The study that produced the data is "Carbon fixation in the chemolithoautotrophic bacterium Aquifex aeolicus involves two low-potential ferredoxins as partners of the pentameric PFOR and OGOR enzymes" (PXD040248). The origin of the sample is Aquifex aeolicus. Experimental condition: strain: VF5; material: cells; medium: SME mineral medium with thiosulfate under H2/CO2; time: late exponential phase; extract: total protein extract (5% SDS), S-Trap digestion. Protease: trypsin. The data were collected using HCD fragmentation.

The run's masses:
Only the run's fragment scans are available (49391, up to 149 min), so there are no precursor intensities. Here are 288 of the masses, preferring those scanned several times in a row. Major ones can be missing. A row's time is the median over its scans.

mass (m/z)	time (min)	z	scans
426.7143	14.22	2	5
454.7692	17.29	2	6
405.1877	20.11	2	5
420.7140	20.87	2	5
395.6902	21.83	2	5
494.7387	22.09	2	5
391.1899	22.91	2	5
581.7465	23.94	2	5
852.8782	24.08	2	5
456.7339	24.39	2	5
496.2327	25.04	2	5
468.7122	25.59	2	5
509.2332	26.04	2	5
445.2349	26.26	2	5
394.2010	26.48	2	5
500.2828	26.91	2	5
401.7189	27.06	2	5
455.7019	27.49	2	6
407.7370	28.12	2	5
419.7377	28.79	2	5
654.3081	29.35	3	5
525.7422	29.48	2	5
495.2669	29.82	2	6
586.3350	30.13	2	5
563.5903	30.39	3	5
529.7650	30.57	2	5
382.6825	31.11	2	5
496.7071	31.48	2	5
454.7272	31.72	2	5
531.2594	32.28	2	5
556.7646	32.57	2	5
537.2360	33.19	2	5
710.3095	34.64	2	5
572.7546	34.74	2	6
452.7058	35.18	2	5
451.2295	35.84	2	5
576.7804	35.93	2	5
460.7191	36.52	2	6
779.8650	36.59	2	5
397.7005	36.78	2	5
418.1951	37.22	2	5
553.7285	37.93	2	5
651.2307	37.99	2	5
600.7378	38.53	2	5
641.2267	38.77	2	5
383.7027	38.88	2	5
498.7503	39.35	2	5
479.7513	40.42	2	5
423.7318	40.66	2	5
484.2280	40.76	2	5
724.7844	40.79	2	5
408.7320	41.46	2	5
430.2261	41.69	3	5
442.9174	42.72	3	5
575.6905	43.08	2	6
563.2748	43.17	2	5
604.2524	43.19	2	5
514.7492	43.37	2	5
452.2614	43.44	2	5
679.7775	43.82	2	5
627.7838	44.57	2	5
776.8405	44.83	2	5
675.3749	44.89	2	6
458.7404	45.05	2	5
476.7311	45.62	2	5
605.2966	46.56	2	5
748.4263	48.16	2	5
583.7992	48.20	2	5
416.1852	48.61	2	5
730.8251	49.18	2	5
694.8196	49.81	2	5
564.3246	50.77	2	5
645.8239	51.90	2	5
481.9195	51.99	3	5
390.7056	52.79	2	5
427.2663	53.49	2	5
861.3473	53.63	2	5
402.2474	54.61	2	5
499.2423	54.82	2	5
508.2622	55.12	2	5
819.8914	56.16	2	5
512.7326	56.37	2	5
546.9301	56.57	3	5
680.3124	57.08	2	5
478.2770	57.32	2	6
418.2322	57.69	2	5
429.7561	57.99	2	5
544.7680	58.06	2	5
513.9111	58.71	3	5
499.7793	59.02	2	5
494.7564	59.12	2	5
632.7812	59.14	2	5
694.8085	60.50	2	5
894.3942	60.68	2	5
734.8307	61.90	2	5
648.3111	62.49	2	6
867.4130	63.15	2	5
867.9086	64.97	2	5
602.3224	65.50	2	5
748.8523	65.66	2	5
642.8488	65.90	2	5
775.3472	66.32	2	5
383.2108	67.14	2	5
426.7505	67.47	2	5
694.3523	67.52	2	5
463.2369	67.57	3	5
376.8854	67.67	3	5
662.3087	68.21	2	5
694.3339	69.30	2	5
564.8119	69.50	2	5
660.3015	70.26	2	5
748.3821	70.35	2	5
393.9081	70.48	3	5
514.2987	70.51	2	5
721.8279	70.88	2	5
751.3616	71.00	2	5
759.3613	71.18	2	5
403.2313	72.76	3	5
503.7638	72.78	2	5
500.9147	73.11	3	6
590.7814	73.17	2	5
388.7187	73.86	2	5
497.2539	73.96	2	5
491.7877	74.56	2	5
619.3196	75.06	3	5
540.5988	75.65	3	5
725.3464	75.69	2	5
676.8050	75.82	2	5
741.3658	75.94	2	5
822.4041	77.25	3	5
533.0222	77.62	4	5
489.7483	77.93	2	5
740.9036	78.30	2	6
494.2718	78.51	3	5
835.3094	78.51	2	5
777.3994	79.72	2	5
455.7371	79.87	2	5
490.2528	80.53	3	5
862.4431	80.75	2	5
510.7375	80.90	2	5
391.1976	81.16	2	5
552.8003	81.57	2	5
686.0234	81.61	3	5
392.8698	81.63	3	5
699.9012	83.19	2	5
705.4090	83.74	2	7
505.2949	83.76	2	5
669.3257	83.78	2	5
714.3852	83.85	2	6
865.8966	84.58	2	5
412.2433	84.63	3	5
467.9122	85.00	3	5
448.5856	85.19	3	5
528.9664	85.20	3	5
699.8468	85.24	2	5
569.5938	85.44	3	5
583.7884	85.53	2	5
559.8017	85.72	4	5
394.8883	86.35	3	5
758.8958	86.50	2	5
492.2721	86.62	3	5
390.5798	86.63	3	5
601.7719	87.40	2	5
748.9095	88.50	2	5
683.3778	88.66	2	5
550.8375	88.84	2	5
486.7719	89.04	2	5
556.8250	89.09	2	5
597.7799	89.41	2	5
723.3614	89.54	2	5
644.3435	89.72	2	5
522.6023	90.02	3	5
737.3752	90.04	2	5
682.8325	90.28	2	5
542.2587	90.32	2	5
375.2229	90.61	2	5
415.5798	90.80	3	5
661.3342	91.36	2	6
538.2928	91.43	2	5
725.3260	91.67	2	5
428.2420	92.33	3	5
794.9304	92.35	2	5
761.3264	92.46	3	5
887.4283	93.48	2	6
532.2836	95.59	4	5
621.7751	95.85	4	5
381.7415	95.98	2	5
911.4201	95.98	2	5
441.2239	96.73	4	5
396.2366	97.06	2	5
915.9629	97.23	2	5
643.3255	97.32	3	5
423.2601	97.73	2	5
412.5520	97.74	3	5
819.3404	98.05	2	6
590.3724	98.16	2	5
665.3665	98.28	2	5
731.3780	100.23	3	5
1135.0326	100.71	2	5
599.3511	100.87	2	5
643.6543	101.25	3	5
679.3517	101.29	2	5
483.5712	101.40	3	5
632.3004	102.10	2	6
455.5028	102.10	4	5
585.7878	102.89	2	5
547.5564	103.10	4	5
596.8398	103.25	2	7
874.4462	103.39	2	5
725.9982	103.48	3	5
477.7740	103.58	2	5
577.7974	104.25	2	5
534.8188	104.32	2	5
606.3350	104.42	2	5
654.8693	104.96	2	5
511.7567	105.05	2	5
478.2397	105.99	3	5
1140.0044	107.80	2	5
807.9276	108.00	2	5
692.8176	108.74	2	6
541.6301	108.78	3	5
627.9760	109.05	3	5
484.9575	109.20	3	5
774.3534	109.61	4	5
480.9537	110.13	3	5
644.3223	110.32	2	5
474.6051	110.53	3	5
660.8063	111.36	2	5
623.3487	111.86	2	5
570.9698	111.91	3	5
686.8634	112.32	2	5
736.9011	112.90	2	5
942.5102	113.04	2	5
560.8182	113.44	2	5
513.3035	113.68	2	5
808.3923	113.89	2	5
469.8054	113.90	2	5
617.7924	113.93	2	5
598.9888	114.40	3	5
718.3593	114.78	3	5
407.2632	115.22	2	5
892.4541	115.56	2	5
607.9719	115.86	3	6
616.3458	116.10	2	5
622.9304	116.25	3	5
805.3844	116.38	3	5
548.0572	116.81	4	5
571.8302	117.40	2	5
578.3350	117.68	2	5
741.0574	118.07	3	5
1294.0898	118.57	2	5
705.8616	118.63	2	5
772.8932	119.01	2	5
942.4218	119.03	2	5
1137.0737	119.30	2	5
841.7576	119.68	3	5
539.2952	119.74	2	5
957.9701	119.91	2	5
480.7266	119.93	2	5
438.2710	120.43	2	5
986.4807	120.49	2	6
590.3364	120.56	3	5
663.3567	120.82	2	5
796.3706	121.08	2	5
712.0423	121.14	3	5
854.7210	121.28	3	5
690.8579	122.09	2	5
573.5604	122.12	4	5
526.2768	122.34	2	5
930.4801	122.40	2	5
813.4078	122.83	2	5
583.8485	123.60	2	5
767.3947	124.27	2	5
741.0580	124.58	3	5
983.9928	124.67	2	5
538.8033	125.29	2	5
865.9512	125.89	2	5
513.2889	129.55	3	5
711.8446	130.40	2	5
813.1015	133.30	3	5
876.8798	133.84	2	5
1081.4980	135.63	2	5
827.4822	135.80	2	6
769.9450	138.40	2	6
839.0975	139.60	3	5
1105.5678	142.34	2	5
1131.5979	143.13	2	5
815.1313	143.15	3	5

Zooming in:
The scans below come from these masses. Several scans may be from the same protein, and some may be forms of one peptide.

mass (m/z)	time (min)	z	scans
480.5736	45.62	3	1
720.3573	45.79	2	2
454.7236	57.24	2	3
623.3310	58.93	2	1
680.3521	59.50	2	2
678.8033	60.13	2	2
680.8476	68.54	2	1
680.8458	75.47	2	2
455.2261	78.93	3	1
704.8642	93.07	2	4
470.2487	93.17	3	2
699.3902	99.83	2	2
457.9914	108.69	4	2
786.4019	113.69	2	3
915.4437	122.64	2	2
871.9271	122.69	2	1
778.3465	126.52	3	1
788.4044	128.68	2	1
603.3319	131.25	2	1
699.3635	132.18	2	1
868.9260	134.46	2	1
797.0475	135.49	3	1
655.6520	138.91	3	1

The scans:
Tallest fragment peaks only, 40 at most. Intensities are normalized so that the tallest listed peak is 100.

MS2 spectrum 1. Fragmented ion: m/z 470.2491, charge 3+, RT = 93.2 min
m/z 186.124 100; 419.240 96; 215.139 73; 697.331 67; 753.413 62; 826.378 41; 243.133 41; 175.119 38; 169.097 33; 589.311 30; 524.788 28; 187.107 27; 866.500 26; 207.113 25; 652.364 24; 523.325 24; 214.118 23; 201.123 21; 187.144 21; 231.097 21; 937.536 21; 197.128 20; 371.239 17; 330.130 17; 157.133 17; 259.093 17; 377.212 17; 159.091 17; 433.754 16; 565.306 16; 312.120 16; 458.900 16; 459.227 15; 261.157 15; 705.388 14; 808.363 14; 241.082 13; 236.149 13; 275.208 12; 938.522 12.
Possible identities:
1. NVEEALTETFKK - very strong, 99%
Source protein: Adhesion B (yfeA, O66870)
Fragment assignments: 186.124 a2, 214.118 b2, 275.208 y2, 312.120 internal-EEA-H2O, 330.130 internal-EEA, 377.212 y6²⁺, 433.754 y7²⁺, 523.325 y4, 524.788 y9-H2O²⁺, 589.311 y10-H2O²⁺, 652.364 y5, 753.413 y6, 866.500 y7, 937.536 y8

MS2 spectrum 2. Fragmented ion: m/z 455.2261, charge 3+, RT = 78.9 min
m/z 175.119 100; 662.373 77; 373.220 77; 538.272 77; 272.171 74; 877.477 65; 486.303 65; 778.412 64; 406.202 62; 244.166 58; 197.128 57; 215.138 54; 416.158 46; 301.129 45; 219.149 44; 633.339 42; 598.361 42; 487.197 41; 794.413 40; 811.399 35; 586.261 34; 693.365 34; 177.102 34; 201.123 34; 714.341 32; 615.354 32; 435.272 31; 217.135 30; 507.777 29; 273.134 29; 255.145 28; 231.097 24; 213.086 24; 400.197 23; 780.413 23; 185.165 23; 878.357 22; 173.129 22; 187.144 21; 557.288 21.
Possible identities:
1. ADYHVYELTPR - very strong, 99%
Source protein: Adhesion B (yfeA, O66870)
Fragment assignments: 175.119 y1, 255.145 y2-NH3, 272.171 y2, 373.220 y3, 400.197 internal-YHV, 416.158 internal-DYH, 486.303 y4, 487.197 b4, 507.777 y8²⁺, 586.261 b5, 778.412 y6, 877.477 y7, 878.357 b7

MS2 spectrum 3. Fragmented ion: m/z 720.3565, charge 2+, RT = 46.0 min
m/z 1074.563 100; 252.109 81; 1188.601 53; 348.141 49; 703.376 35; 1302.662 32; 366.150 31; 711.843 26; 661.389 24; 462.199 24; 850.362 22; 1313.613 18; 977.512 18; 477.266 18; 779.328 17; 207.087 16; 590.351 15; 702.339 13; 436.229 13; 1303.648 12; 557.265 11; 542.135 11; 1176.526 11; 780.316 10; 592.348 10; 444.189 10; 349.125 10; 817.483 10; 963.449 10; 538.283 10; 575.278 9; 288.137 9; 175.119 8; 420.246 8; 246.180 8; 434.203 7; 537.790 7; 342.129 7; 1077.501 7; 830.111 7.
Possible identities:
1. HNNPC[Carbamidomethyl]GVALGSSVK - very strong, 99%
Source protein: Bifunctional purine biosynthesis protein PurH (purH, O67775)
Fragment assignments: 246.180 y2, 252.109 b2, 348.141 b3-H2O, 349.125 b3-NH3, 366.150 b3, 420.246 y4, 477.266 y5, 537.790 y11²⁺, 590.351 y6, 661.389 y7, 711.843 precursor-NH3²⁺, 779.328 b7, 817.483 y9, 850.362 b8, 963.449 b9, 977.512 y10, 1074.563 y11, 1176.526 b12-H2O, 1188.601 y12, 1302.662 y13

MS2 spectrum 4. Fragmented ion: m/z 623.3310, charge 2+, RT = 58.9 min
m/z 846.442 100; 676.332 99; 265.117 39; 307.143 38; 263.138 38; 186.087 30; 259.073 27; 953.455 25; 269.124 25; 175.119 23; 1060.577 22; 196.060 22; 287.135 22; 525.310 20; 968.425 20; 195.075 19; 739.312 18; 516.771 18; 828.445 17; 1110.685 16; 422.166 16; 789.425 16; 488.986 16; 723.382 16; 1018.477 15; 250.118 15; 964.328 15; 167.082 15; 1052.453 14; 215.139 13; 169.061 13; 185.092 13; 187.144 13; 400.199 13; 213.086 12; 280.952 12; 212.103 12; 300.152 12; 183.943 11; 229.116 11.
Possible identities:
1. GQTLGIGSGNVSR - very strong, 99%
Source protein: Bifunctional purine biosynthesis protein PurH (purH, O67775)
Fragment assignments: 169.061 b2-NH3, 175.119 y1, 186.087 b2, 187.144 internal-TL-CO, 215.139 internal-TL, 269.124 b3-H2O, 287.135 b3, 676.332 y7, 789.425 y8, 846.442 y9, 1060.577 y11

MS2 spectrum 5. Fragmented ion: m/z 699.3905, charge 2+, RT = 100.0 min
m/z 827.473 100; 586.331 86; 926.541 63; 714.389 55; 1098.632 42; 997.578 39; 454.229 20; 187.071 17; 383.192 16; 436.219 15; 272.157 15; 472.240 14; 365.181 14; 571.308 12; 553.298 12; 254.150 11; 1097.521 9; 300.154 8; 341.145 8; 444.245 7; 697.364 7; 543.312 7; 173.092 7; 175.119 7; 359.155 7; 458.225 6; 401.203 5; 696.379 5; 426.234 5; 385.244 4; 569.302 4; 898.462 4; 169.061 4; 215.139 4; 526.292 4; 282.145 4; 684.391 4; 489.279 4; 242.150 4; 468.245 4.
Possible identities:
1. EGITAVIQPGGSIR - very strong, 99%
Source protein: Bifunctional purine biosynthesis protein PurH (purH, O67775)
Fragment assignments: 169.061 b2-H2O, 173.092 internal-TA, 175.119 y1, 187.071 b2, 215.139 internal-IT, 242.150 internal-IQ, 272.157 a3, 282.145 b3-H2O, 300.154 b3, 383.192 b4-H2O, 385.244 internal-ITAV, 401.203 b4, 444.245 a5, 454.229 b5-H2O, 472.240 b5, 489.279 y5, 543.312 a6, 553.298 b6-H2O, 569.302 y6-NH3, 571.308 b6, 586.331 y6, 684.391 b7, 696.379 y7-H2O, 697.364 y7-NH3, 714.389 y7, 827.473 y8, 926.541 y9, 997.578 y10, 1098.632 y11

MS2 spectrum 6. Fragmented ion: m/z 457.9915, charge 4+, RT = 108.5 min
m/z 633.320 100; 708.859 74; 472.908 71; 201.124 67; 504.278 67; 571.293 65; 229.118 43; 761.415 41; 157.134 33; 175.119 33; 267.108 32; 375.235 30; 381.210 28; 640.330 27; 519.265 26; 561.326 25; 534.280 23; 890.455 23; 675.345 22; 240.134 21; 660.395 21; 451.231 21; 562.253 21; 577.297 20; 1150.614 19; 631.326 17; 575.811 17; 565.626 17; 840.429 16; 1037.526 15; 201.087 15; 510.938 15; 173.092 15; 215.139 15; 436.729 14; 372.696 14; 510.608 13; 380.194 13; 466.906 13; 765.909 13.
Possible identities: not identified

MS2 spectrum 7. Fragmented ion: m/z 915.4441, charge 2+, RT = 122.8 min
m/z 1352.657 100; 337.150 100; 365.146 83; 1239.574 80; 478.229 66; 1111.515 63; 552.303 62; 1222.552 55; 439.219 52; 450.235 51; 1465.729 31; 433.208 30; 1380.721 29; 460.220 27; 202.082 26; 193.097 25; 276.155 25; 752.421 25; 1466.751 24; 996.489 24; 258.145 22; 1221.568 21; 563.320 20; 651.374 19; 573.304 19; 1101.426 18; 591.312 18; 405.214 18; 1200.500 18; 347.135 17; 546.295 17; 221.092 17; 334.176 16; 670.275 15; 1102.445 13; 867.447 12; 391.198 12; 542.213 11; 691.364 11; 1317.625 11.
Possible identities:
1. SGGYLLQDEDTVLYEK - very strong, 99%
Source protein: Bifunctional purine biosynthesis protein PurH (purH, O67775)
Fragment assignments: 193.097 internal-GY-CO, 202.082 b3, 221.092 internal-GY, 258.145 y2-H2O, 276.155 y2, 334.176 internal-GYL, 337.150 a4, 347.135 b4-H2O, 365.146 b4, 391.198 internal-GGYL, 439.219 y3, 450.235 a5, 460.220 b5-H2O, 478.229 b5, 552.303 y4, 563.320 a6, 573.304 b6-H2O, 591.312 b6, 651.374 y5, 752.421 y6, 867.447 y7, 996.489 y8, 1111.515 y9, 1221.568 y10-H2O, 1222.552 y10-NH3, 1239.574 y10, 1352.657 y11, 1465.729 y12

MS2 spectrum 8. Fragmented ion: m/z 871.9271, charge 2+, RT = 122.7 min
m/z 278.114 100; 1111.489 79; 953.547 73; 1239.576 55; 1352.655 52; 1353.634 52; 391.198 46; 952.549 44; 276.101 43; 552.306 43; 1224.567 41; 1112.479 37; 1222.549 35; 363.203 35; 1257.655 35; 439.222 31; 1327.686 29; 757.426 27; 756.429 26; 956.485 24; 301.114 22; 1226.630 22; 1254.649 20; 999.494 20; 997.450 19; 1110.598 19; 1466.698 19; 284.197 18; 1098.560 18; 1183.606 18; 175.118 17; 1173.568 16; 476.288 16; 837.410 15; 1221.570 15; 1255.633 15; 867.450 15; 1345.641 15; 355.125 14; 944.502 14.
Against scan 7, this peptide measures about 87.03 Da lighter. Shared peaks include scan 7's y3, y4, y7, y10 and y11. Shifted by that mass: that scan's b4 to 278.114 (b3 here), b5 to 391.198 (b4 here).
Possible identities:
1. GGYLLQDEDTVLYEK - strong, 90%
Source protein: Bifunctional purine biosynthesis protein PurH (purH, O67775)
Fragment assignments: 278.114 b3, 363.203 a4, 391.198 b4, 439.222 y3, 552.306 y4, 867.450 y7, 1221.570 y10-H2O, 1222.549 y10-NH3, 1239.576 y10, 1352.655 y11

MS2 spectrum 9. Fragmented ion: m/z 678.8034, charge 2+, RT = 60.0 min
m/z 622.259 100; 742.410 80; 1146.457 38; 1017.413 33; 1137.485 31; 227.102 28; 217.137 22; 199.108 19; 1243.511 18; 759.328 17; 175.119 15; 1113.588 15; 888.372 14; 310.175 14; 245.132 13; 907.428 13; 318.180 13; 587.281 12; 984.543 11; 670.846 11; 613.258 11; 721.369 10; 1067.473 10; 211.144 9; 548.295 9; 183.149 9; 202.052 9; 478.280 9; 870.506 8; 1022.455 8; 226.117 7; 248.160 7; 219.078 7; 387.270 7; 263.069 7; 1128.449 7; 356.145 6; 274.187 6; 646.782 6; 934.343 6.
Possible identities:
1. IPEEEGDNYYK - very strong, 99%
Source protein: Adhesion B (yfeA, O66870)
Fragment assignments: 183.149 a2, 199.108 internal-PE-CO, 211.144 b2, 227.102 internal-PE, 310.175 y2, 356.145 internal-PEE, 587.281 y4, 613.258 y10-H2O²⁺, 622.259 y10²⁺, 759.328 y6, 888.372 y7, 1017.413 y8, 1128.449 y9-H2O, 1146.457 y9, 1243.511 y10

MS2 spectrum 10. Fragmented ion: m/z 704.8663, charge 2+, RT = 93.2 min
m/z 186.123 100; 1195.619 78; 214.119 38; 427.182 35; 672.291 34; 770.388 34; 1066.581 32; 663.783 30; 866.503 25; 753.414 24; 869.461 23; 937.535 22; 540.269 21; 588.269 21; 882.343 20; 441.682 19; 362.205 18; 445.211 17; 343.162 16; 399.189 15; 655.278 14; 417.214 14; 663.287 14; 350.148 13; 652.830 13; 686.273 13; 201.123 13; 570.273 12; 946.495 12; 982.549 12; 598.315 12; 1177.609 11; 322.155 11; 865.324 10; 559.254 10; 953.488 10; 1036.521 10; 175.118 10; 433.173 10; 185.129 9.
Same neutral mass as scan 1, in a different charge state and at about the same time. The peaks in common include scan 1's b2, y6, y7 and y8.
Possible identities:
1. NVEEALTETFKK - strong, 90%
Source protein: Adhesion B (yfeA, O66870)
Fragment assignments: 185.129 internal-AL, 186.123 a2, 214.119 b2, 343.162 b3, 598.315 y10²⁺, 753.414 y6, 866.503 y7, 937.535 y8, 1066.581 y9, 1177.609 y10-H2O, 1195.619 y10

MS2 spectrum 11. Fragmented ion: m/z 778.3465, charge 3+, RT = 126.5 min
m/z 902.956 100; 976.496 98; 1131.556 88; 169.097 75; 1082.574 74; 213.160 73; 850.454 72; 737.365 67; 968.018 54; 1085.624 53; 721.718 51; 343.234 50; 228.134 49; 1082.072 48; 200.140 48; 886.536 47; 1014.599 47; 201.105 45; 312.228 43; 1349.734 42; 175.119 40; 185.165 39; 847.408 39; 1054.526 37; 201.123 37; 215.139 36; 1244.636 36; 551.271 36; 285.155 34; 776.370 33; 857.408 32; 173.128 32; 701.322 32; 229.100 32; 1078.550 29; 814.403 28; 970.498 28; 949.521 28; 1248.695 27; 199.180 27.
Possible identities: none found

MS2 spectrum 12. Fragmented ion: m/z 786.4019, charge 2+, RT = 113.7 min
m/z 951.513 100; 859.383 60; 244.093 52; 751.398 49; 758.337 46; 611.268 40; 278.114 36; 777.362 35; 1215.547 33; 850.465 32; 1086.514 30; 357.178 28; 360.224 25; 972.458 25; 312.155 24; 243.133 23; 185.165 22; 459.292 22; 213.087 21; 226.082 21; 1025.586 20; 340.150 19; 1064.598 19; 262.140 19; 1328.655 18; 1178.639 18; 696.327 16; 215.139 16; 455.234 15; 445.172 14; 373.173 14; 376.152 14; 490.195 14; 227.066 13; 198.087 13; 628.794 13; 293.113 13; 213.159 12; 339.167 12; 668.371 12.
Possible identities:
1. ETYNITVYEVNVK - very strong, 99%
Source protein: Adhesion B (yfeA, O66870)
Fragment assignments: 213.087 b2-H2O, 360.224 y3, 376.152 b3-H2O, 459.292 y4, 490.195 b4-H2O, 751.398 y6, 850.465 y7, 951.513 y8, 1064.598 y9, 1178.639 y10

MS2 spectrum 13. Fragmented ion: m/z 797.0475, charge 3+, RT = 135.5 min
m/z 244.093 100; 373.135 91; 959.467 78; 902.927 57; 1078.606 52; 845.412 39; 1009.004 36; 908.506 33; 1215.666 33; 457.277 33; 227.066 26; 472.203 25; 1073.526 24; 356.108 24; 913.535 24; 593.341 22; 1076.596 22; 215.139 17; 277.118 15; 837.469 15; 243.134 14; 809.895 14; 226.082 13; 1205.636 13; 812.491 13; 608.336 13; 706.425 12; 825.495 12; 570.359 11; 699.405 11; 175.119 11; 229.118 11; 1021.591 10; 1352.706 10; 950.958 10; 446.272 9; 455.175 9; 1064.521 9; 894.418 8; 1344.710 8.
Possible identities:
1. DQEVIDAC[Carbamidomethyl]NEHGIAMIFTGLR - very strong, 99%
Source protein: Bifunctional purine biosynthesis protein PurH (purH, O67775)
Fragment assignments: 175.119 y1, 226.082 b2-H2O, 227.066 b2-NH3, 229.118 internal-EV, 244.093 b2, 356.108 b3-NH3, 373.135 b3, 446.272 y4, 455.175 b4-NH3, 472.203 b4, 593.341 y5, 608.336 y11²⁺, 706.425 y6, 809.895 y14²⁺, 837.469 y7, 845.412 y15²⁺, 894.418 y16-NH3²⁺, 902.927 y16²⁺, 908.506 y8, 950.958 y17-NH3²⁺, 959.467 y17²⁺, 1009.004 y18²⁺, 1021.591 y9, 1064.521 y19-H2O²⁺, 1073.526 y19²⁺, 1078.606 y10, 1215.666 y11, 1344.710 y12
Probably mixed in: ELFEYTLELPNVK (2+, m/z 797.92): 243.134 b2, 457.277 y4, 570.359 y5, 699.405 y6, 812.491 y7, 913.535 y8, 1076.596 y9, 1205.636 y10, 1352.706 y11

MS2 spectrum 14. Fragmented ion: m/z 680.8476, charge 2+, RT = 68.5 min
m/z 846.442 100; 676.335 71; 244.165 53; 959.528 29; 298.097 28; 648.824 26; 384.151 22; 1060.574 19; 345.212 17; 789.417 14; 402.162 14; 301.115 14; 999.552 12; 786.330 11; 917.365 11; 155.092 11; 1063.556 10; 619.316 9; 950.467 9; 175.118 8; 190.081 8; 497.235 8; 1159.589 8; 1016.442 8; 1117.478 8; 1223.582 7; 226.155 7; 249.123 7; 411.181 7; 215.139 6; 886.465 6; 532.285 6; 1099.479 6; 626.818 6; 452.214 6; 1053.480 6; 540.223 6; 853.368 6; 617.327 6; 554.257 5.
Compared with scan 4, the neutral mass is about 115.03 Da heavier. Shared peaks include that scan's y1, y7, y8, y9 and y11. Moved by the same mass: scan 4's b2 to 301.115 (b3 here), b3 to 402.162 (b4 here).
Possible identities:
1. N[Deamidated]GQTLGIGSGNVSR - very strong, 98%
Source protein: Bifunctional purine biosynthesis protein PurH (purH, O67775)
Fragment assignments: 175.118 y1, 215.139 internal-TL, 301.115 b3, 384.151 b4-H2O, 402.162 b4, 497.235 b5-H2O, 532.285 y5, 554.257 b6-H2O, 619.316 y6, 676.335 y7, 789.417 y8, 846.442 y9, 959.528 y10, 1060.574 y11

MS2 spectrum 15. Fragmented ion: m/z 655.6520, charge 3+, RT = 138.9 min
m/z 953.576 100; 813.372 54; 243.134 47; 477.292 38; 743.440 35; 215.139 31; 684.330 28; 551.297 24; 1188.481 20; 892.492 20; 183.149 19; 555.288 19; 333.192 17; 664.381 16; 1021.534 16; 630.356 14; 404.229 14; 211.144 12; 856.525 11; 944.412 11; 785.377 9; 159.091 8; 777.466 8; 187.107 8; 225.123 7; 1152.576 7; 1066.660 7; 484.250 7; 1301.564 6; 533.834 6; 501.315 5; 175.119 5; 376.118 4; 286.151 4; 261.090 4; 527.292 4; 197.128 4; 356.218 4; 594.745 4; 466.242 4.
Possible identities:
1. REPTAEEMEDLLFAWK - very strong, 99%
Source protein: Bifunctional purine biosynthesis protein PurH (purH, O67775)
Fragment assignments: 159.091 W immonium, 261.090 internal-EM, 286.151 b2, 333.192 y2, 376.118 internal-MED, 404.229 y3, 466.242 b4-H2O, 484.250 b4, 527.292 a5, 551.297 y4, 555.288 b5, 594.745 b10²⁺, 664.381 y5, 684.330 b6, 777.466 y6, 785.377 a7, 813.372 b7, 892.492 y7, 944.412 b8, 1021.534 y8, 1152.576 y9, 1188.481 b10, 1301.564 b11
Probably mixed in: ELLPILEQVVR (2+, m/z 654.90): 175.119 y1, 243.134 b2, 356.218 b3, 501.315 y4, 630.356 y5, 743.440 y6, 856.525 y7, 953.576 y8, 1066.660 y9

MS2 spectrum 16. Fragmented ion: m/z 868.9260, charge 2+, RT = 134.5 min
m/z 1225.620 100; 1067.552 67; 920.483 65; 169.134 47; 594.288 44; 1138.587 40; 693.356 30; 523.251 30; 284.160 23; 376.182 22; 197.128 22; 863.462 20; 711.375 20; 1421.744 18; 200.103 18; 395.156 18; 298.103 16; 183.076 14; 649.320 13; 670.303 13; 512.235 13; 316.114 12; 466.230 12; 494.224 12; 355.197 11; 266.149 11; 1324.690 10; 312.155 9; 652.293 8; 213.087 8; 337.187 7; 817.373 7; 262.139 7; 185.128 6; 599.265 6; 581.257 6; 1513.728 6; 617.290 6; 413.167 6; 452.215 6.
Possible identities:
1. EADPVSAFGGIVAFNDK - very strong, 99%
Source protein: Bifunctional purine biosynthesis protein PurH (purH, O67775)
Fragment assignments: 169.134 internal-PV-CO, 183.076 b2-H2O, 197.128 internal-PV, 213.087 internal-DP, 262.139 y2, 266.149 internal-PVS-H2O, 284.160 internal-PVS, 298.103 b3-H2O, 312.155 internal-DPV, 316.114 b3, 355.197 internal-PVSA, 376.182 y3, 395.156 b4-H2O, 413.167 b4, 494.224 b5-H2O, 512.235 b5, 523.251 y4, 581.257 b6-H2O, 594.288 y5, 599.265 b6, 652.293 b7-H2O, 670.303 b7, 693.356 y6, 711.375 y14²⁺, 817.373 b8, 863.462 y8, 920.483 y9, 1067.552 y10, 1138.587 y11, 1225.620 y12, 1324.690 y13, 1421.744 y14

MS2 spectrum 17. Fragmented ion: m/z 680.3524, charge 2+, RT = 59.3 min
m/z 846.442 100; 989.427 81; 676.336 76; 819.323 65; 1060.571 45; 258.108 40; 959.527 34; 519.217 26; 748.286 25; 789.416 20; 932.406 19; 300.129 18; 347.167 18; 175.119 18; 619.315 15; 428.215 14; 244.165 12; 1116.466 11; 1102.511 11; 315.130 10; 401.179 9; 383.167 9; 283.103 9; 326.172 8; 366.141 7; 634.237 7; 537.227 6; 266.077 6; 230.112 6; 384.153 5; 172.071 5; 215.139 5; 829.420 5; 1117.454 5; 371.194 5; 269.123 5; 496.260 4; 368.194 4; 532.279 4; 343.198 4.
Relative to scan 14, the neutral mass is about 0.99 Da lighter. The peaks in common include scan 14's y1, y5, y6, y7, y8, y9, y10 and y11. Moved by the same mass: scan 14's b3 to 300.129, b4 to 401.179.
Possible identities:
1. NGQTLGIGSGNVSR - very strong, 99%
Source protein: Bifunctional purine biosynthesis protein PurH (purH, O67775)
Fragment assignments: 172.071 b2, 175.119 y1, 215.139 internal-TL, 230.112 internal-QT, 283.103 b3-NH3, 300.129 b3, 343.198 internal-QTL, 383.167 b4-H2O, 384.153 b4-NH3, 401.179 b4, 532.279 y5, 619.315 y6, 676.336 y7, 789.416 y8, 829.420 y9-NH3, 846.442 y9, 959.527 y10, 1060.571 y11

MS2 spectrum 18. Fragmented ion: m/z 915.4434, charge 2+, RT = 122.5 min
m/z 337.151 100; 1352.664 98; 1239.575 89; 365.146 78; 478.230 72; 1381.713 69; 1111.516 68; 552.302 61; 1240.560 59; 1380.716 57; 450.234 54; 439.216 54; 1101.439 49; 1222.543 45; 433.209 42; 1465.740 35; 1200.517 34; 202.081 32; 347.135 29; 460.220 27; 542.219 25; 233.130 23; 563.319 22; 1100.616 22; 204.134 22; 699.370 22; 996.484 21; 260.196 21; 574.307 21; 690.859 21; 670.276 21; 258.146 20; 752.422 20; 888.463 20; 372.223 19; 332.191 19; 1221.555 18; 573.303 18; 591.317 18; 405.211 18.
Same precursor as scan 7 and at about the same time. The peaks in common include scan 7's y3, y4, y6, y8, y9, y10, y11 and y12.
Possible identities:
1. SGGYLLQDEDTVLYEK - very strong, 99%
Source protein: Bifunctional purine biosynthesis protein PurH (purH, O67775)
Fragment assignments: 202.081 b3, 258.146 y2-H2O, 337.151 a4, 347.135 b4-H2O, 365.146 b4, 439.216 y3, 450.234 a5, 460.220 b5-H2O, 478.230 b5, 552.302 y4, 563.319 a6, 573.303 b6-H2O, 591.317 b6, 752.422 y6, 996.484 y8, 1111.516 y9, 1221.555 y10-H2O, 1222.543 y10-NH3, 1239.575 y10, 1352.664 y11, 1465.740 y12

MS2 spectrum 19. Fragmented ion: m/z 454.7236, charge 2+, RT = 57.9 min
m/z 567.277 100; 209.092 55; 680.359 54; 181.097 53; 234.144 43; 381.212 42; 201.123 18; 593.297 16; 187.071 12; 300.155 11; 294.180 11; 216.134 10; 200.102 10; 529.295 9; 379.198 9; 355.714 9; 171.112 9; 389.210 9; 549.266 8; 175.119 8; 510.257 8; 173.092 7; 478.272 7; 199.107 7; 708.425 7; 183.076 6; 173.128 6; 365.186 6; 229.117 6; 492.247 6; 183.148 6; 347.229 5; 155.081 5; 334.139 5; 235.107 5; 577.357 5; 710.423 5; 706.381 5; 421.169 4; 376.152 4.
Possible identities:
1. DSIDIM[Oxidation]AK - strong, 90%
Source protein: Bifunctional purine biosynthesis protein PurH (purH, O67775)
Fragment assignments: 201.123 y2-NH3, 365.186 y3, 478.272 y4, 529.295 y5-CH4SO, 593.297 y5, 706.381 y6

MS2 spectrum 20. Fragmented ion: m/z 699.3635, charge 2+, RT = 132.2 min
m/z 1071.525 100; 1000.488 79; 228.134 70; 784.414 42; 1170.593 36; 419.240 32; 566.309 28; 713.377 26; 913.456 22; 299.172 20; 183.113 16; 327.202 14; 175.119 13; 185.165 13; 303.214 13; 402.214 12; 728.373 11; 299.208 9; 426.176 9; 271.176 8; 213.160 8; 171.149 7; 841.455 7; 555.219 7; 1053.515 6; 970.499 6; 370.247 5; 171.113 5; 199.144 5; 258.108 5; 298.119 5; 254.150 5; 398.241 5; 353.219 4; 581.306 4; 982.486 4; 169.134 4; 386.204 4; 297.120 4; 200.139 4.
Possible identities:
1. GAVVASEAFFPFR - very strong, 99%
Source protein: Bifunctional purine biosynthesis protein PurH (purH, O67775)
Fragment assignments: 171.113 internal-AV, 171.149 internal-VV-CO, 175.119 y1, 199.144 internal-VV, 200.139 a3, 228.134 b3, 299.208 a4, 327.202 b4, 370.247 a5, 398.241 b5, 402.214 y3-NH3, 419.240 y3, 566.309 y4, 713.377 y5, 784.414 y6, 913.456 y7, 982.486 y8-H2O, 1000.488 y8, 1053.515 y9-H2O, 1071.525 y9, 1170.593 y10

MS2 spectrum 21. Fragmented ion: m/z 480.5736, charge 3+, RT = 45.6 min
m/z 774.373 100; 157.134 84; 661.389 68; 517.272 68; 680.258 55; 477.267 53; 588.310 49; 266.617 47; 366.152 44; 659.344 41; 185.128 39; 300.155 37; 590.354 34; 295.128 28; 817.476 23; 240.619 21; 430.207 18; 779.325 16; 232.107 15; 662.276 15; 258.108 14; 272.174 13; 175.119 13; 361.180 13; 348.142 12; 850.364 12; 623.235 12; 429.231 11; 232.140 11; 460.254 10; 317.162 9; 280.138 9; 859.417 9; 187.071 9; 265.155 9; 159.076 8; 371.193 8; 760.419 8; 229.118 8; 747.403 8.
The same neutral mass as scan 3, in a different charge state and at about the same time. Shared peaks include that scan's b3, b7, b8, y5, y6, y7 and y9.
Possible identities:
1. HNNPC[Carbamidomethyl]GVALGSSVK - very strong, 99%
Source protein: Bifunctional purine biosynthesis protein PurH (purH, O67775)
Fragment assignments: 232.107 b4²⁺, 348.142 b3-H2O, 366.152 b3, 477.267 y5, 590.354 y6, 623.235 b5, 661.389 y7, 680.258 b6, 779.325 b7, 817.476 y9, 850.364 b8

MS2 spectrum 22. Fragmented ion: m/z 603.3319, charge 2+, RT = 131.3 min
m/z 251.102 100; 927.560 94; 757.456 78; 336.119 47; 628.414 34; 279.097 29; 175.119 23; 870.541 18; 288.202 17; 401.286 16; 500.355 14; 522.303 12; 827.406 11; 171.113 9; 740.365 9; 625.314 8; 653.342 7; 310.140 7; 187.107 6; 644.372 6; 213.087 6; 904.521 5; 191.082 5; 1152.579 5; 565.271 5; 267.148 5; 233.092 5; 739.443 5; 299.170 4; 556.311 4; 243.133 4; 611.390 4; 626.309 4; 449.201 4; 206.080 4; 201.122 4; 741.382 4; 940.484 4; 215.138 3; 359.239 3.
Possible identities:
1. DYGLEQVLLR - very strong, 99%
Source protein: Adhesion B (yfeA, O66870)
Fragment assignments: 171.113 internal-GL, 175.119 y1, 215.138 internal-LE-CO, 243.133 internal-LE, 251.102 a2, 279.097 b2, 288.202 y2, 336.119 b3, 401.286 y3, 449.201 b4, 500.355 y4, 611.390 y5-NH3, 628.414 y5, 739.443 y6-H2O, 757.456 y6, 870.541 y7, 927.560 y8
Probably mixed in: ASLGQVPPDLSSMYLAR (3+, m/z 602.31): 359.239 y3, 522.303 y4, 556.311 b6, 653.342 y5, 827.406 y7

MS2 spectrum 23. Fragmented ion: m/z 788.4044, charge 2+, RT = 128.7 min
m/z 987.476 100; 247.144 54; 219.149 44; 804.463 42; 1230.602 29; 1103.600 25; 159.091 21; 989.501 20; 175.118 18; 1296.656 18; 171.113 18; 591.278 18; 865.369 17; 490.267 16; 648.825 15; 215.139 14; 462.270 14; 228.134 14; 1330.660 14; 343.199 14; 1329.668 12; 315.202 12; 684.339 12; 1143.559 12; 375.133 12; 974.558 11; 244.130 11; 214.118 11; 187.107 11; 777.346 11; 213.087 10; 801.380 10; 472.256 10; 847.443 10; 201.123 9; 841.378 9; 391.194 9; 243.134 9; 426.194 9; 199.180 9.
Possible identities:
1. VFVSGVPLGEWEEK - very strong, 99%
Source protein: Adhesion B (yfeA, O66870)
Fragment assignments: 159.091 W immonium, 171.113 internal-LG, 187.107 internal-VS, 219.149 a2, 244.130 internal-VSG, 247.144 b2, 343.199 internal-VSGV, 391.194 internal-FVSG, 462.270 a5, 472.256 b5-H2O, 490.267 b5, 591.278 y4, 777.346 y6, 987.476 y8, 1143.559 y10, 1230.602 y11, 1329.668 y12, 1330.660 y12+i

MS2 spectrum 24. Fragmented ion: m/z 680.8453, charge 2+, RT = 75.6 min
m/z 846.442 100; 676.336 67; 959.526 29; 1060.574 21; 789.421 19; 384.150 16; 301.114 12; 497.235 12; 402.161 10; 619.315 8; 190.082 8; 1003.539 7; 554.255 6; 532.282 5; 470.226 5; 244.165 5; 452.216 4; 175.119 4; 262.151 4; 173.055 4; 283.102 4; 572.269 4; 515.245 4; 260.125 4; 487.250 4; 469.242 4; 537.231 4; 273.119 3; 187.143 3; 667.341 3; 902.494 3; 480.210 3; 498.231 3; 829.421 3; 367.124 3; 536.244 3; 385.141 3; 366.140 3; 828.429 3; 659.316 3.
The same precursor as scan 14, but 7 min later. The peaks in common include scan 14's y1, y5, y6, y7, y8, y9, y10 and y11.
Possible identities:
1. N[Deamidated]GQTLGIGSGNVSR - very strong, 99%
Source protein: Bifunctional purine biosynthesis protein PurH (purH, O67775)
Fragment assignments: 173.055 b2, 175.119 y1, 262.151 y2, 273.119 a3, 283.102 b3-H2O, 301.114 b3, 384.150 b4-H2O, 402.161 b4, 487.250 a5, 497.235 b5-H2O, 515.245 b5, 532.282 y5, 554.255 b6-H2O, 572.269 b6, 619.315 y6, 659.316 y7-NH3, 667.341 b7-H2O, 676.336 y7, 789.421 y8, 828.429 y9-H2O, 846.442 y9, 959.526 y10, 1060.574 y11

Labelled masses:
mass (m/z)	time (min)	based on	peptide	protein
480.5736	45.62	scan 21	HNNPC[Carbamidomethyl]GVALGSSVK	purH
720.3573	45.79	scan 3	HNNPC[Carbamidomethyl]GVALGSSVK	purH
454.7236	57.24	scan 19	DSIDIM[Oxidation]AK	purH
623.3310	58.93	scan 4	GQTLGIGSGNVSR	purH
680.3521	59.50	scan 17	NGQTLGIGSGNVSR	purH
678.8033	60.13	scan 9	IPEEEGDNYYK	yfeA
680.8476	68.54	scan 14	N[Deamidated]GQTLGIGSGNVSR	purH
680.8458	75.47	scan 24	N[Deamidated]GQTLGIGSGNVSR	purH
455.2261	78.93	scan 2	ADYHVYELTPR	yfeA
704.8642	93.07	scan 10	NVEEALTETFKK	yfeA
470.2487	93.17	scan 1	NVEEALTETFKK	yfeA
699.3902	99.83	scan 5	EGITAVIQPGGSIR	purH
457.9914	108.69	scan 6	unknown	-
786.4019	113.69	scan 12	ETYNITVYEVNVK	yfeA
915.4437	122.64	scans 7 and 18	SGGYLLQDEDTVLYEK	purH
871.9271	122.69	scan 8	GGYLLQDEDTVLYEK	purH
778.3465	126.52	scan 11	unknown	-
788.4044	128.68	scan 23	VFVSGVPLGEWEEK	yfeA
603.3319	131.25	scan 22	DYGLEQVLLR	yfeA
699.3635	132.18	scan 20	GAVVASEAFFPFR	purH
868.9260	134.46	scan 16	EADPVSAFGGIVAFNDK	purH
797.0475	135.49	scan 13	DQEVIDAC[Carbamidomethyl]NEHGIAMIFTGLR	purH
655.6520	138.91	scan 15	REPTAEEMEDLLFAWK	purH

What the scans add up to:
- Scans 1, 2, 9, 10, 12, 22 and 23: 6 peptides of Adhesion B (yfeA, O66870). These scans cover residues 50-60, 71-84, 129-140, 185-194, 238-250 and 252-262 of its 278 residues.
- Scans 3, 4, 5, 7, 8, 13, 14, 15, 16, 17, 18, 19, 20, 21 and 24: 11 peptides of Bifunctional purine biosynthesis protein PurH (purH, O67775). These scans cover residues 271-284, 292-308, 362-377, 384-399, 414-427 and 447-502 of its 506 residues.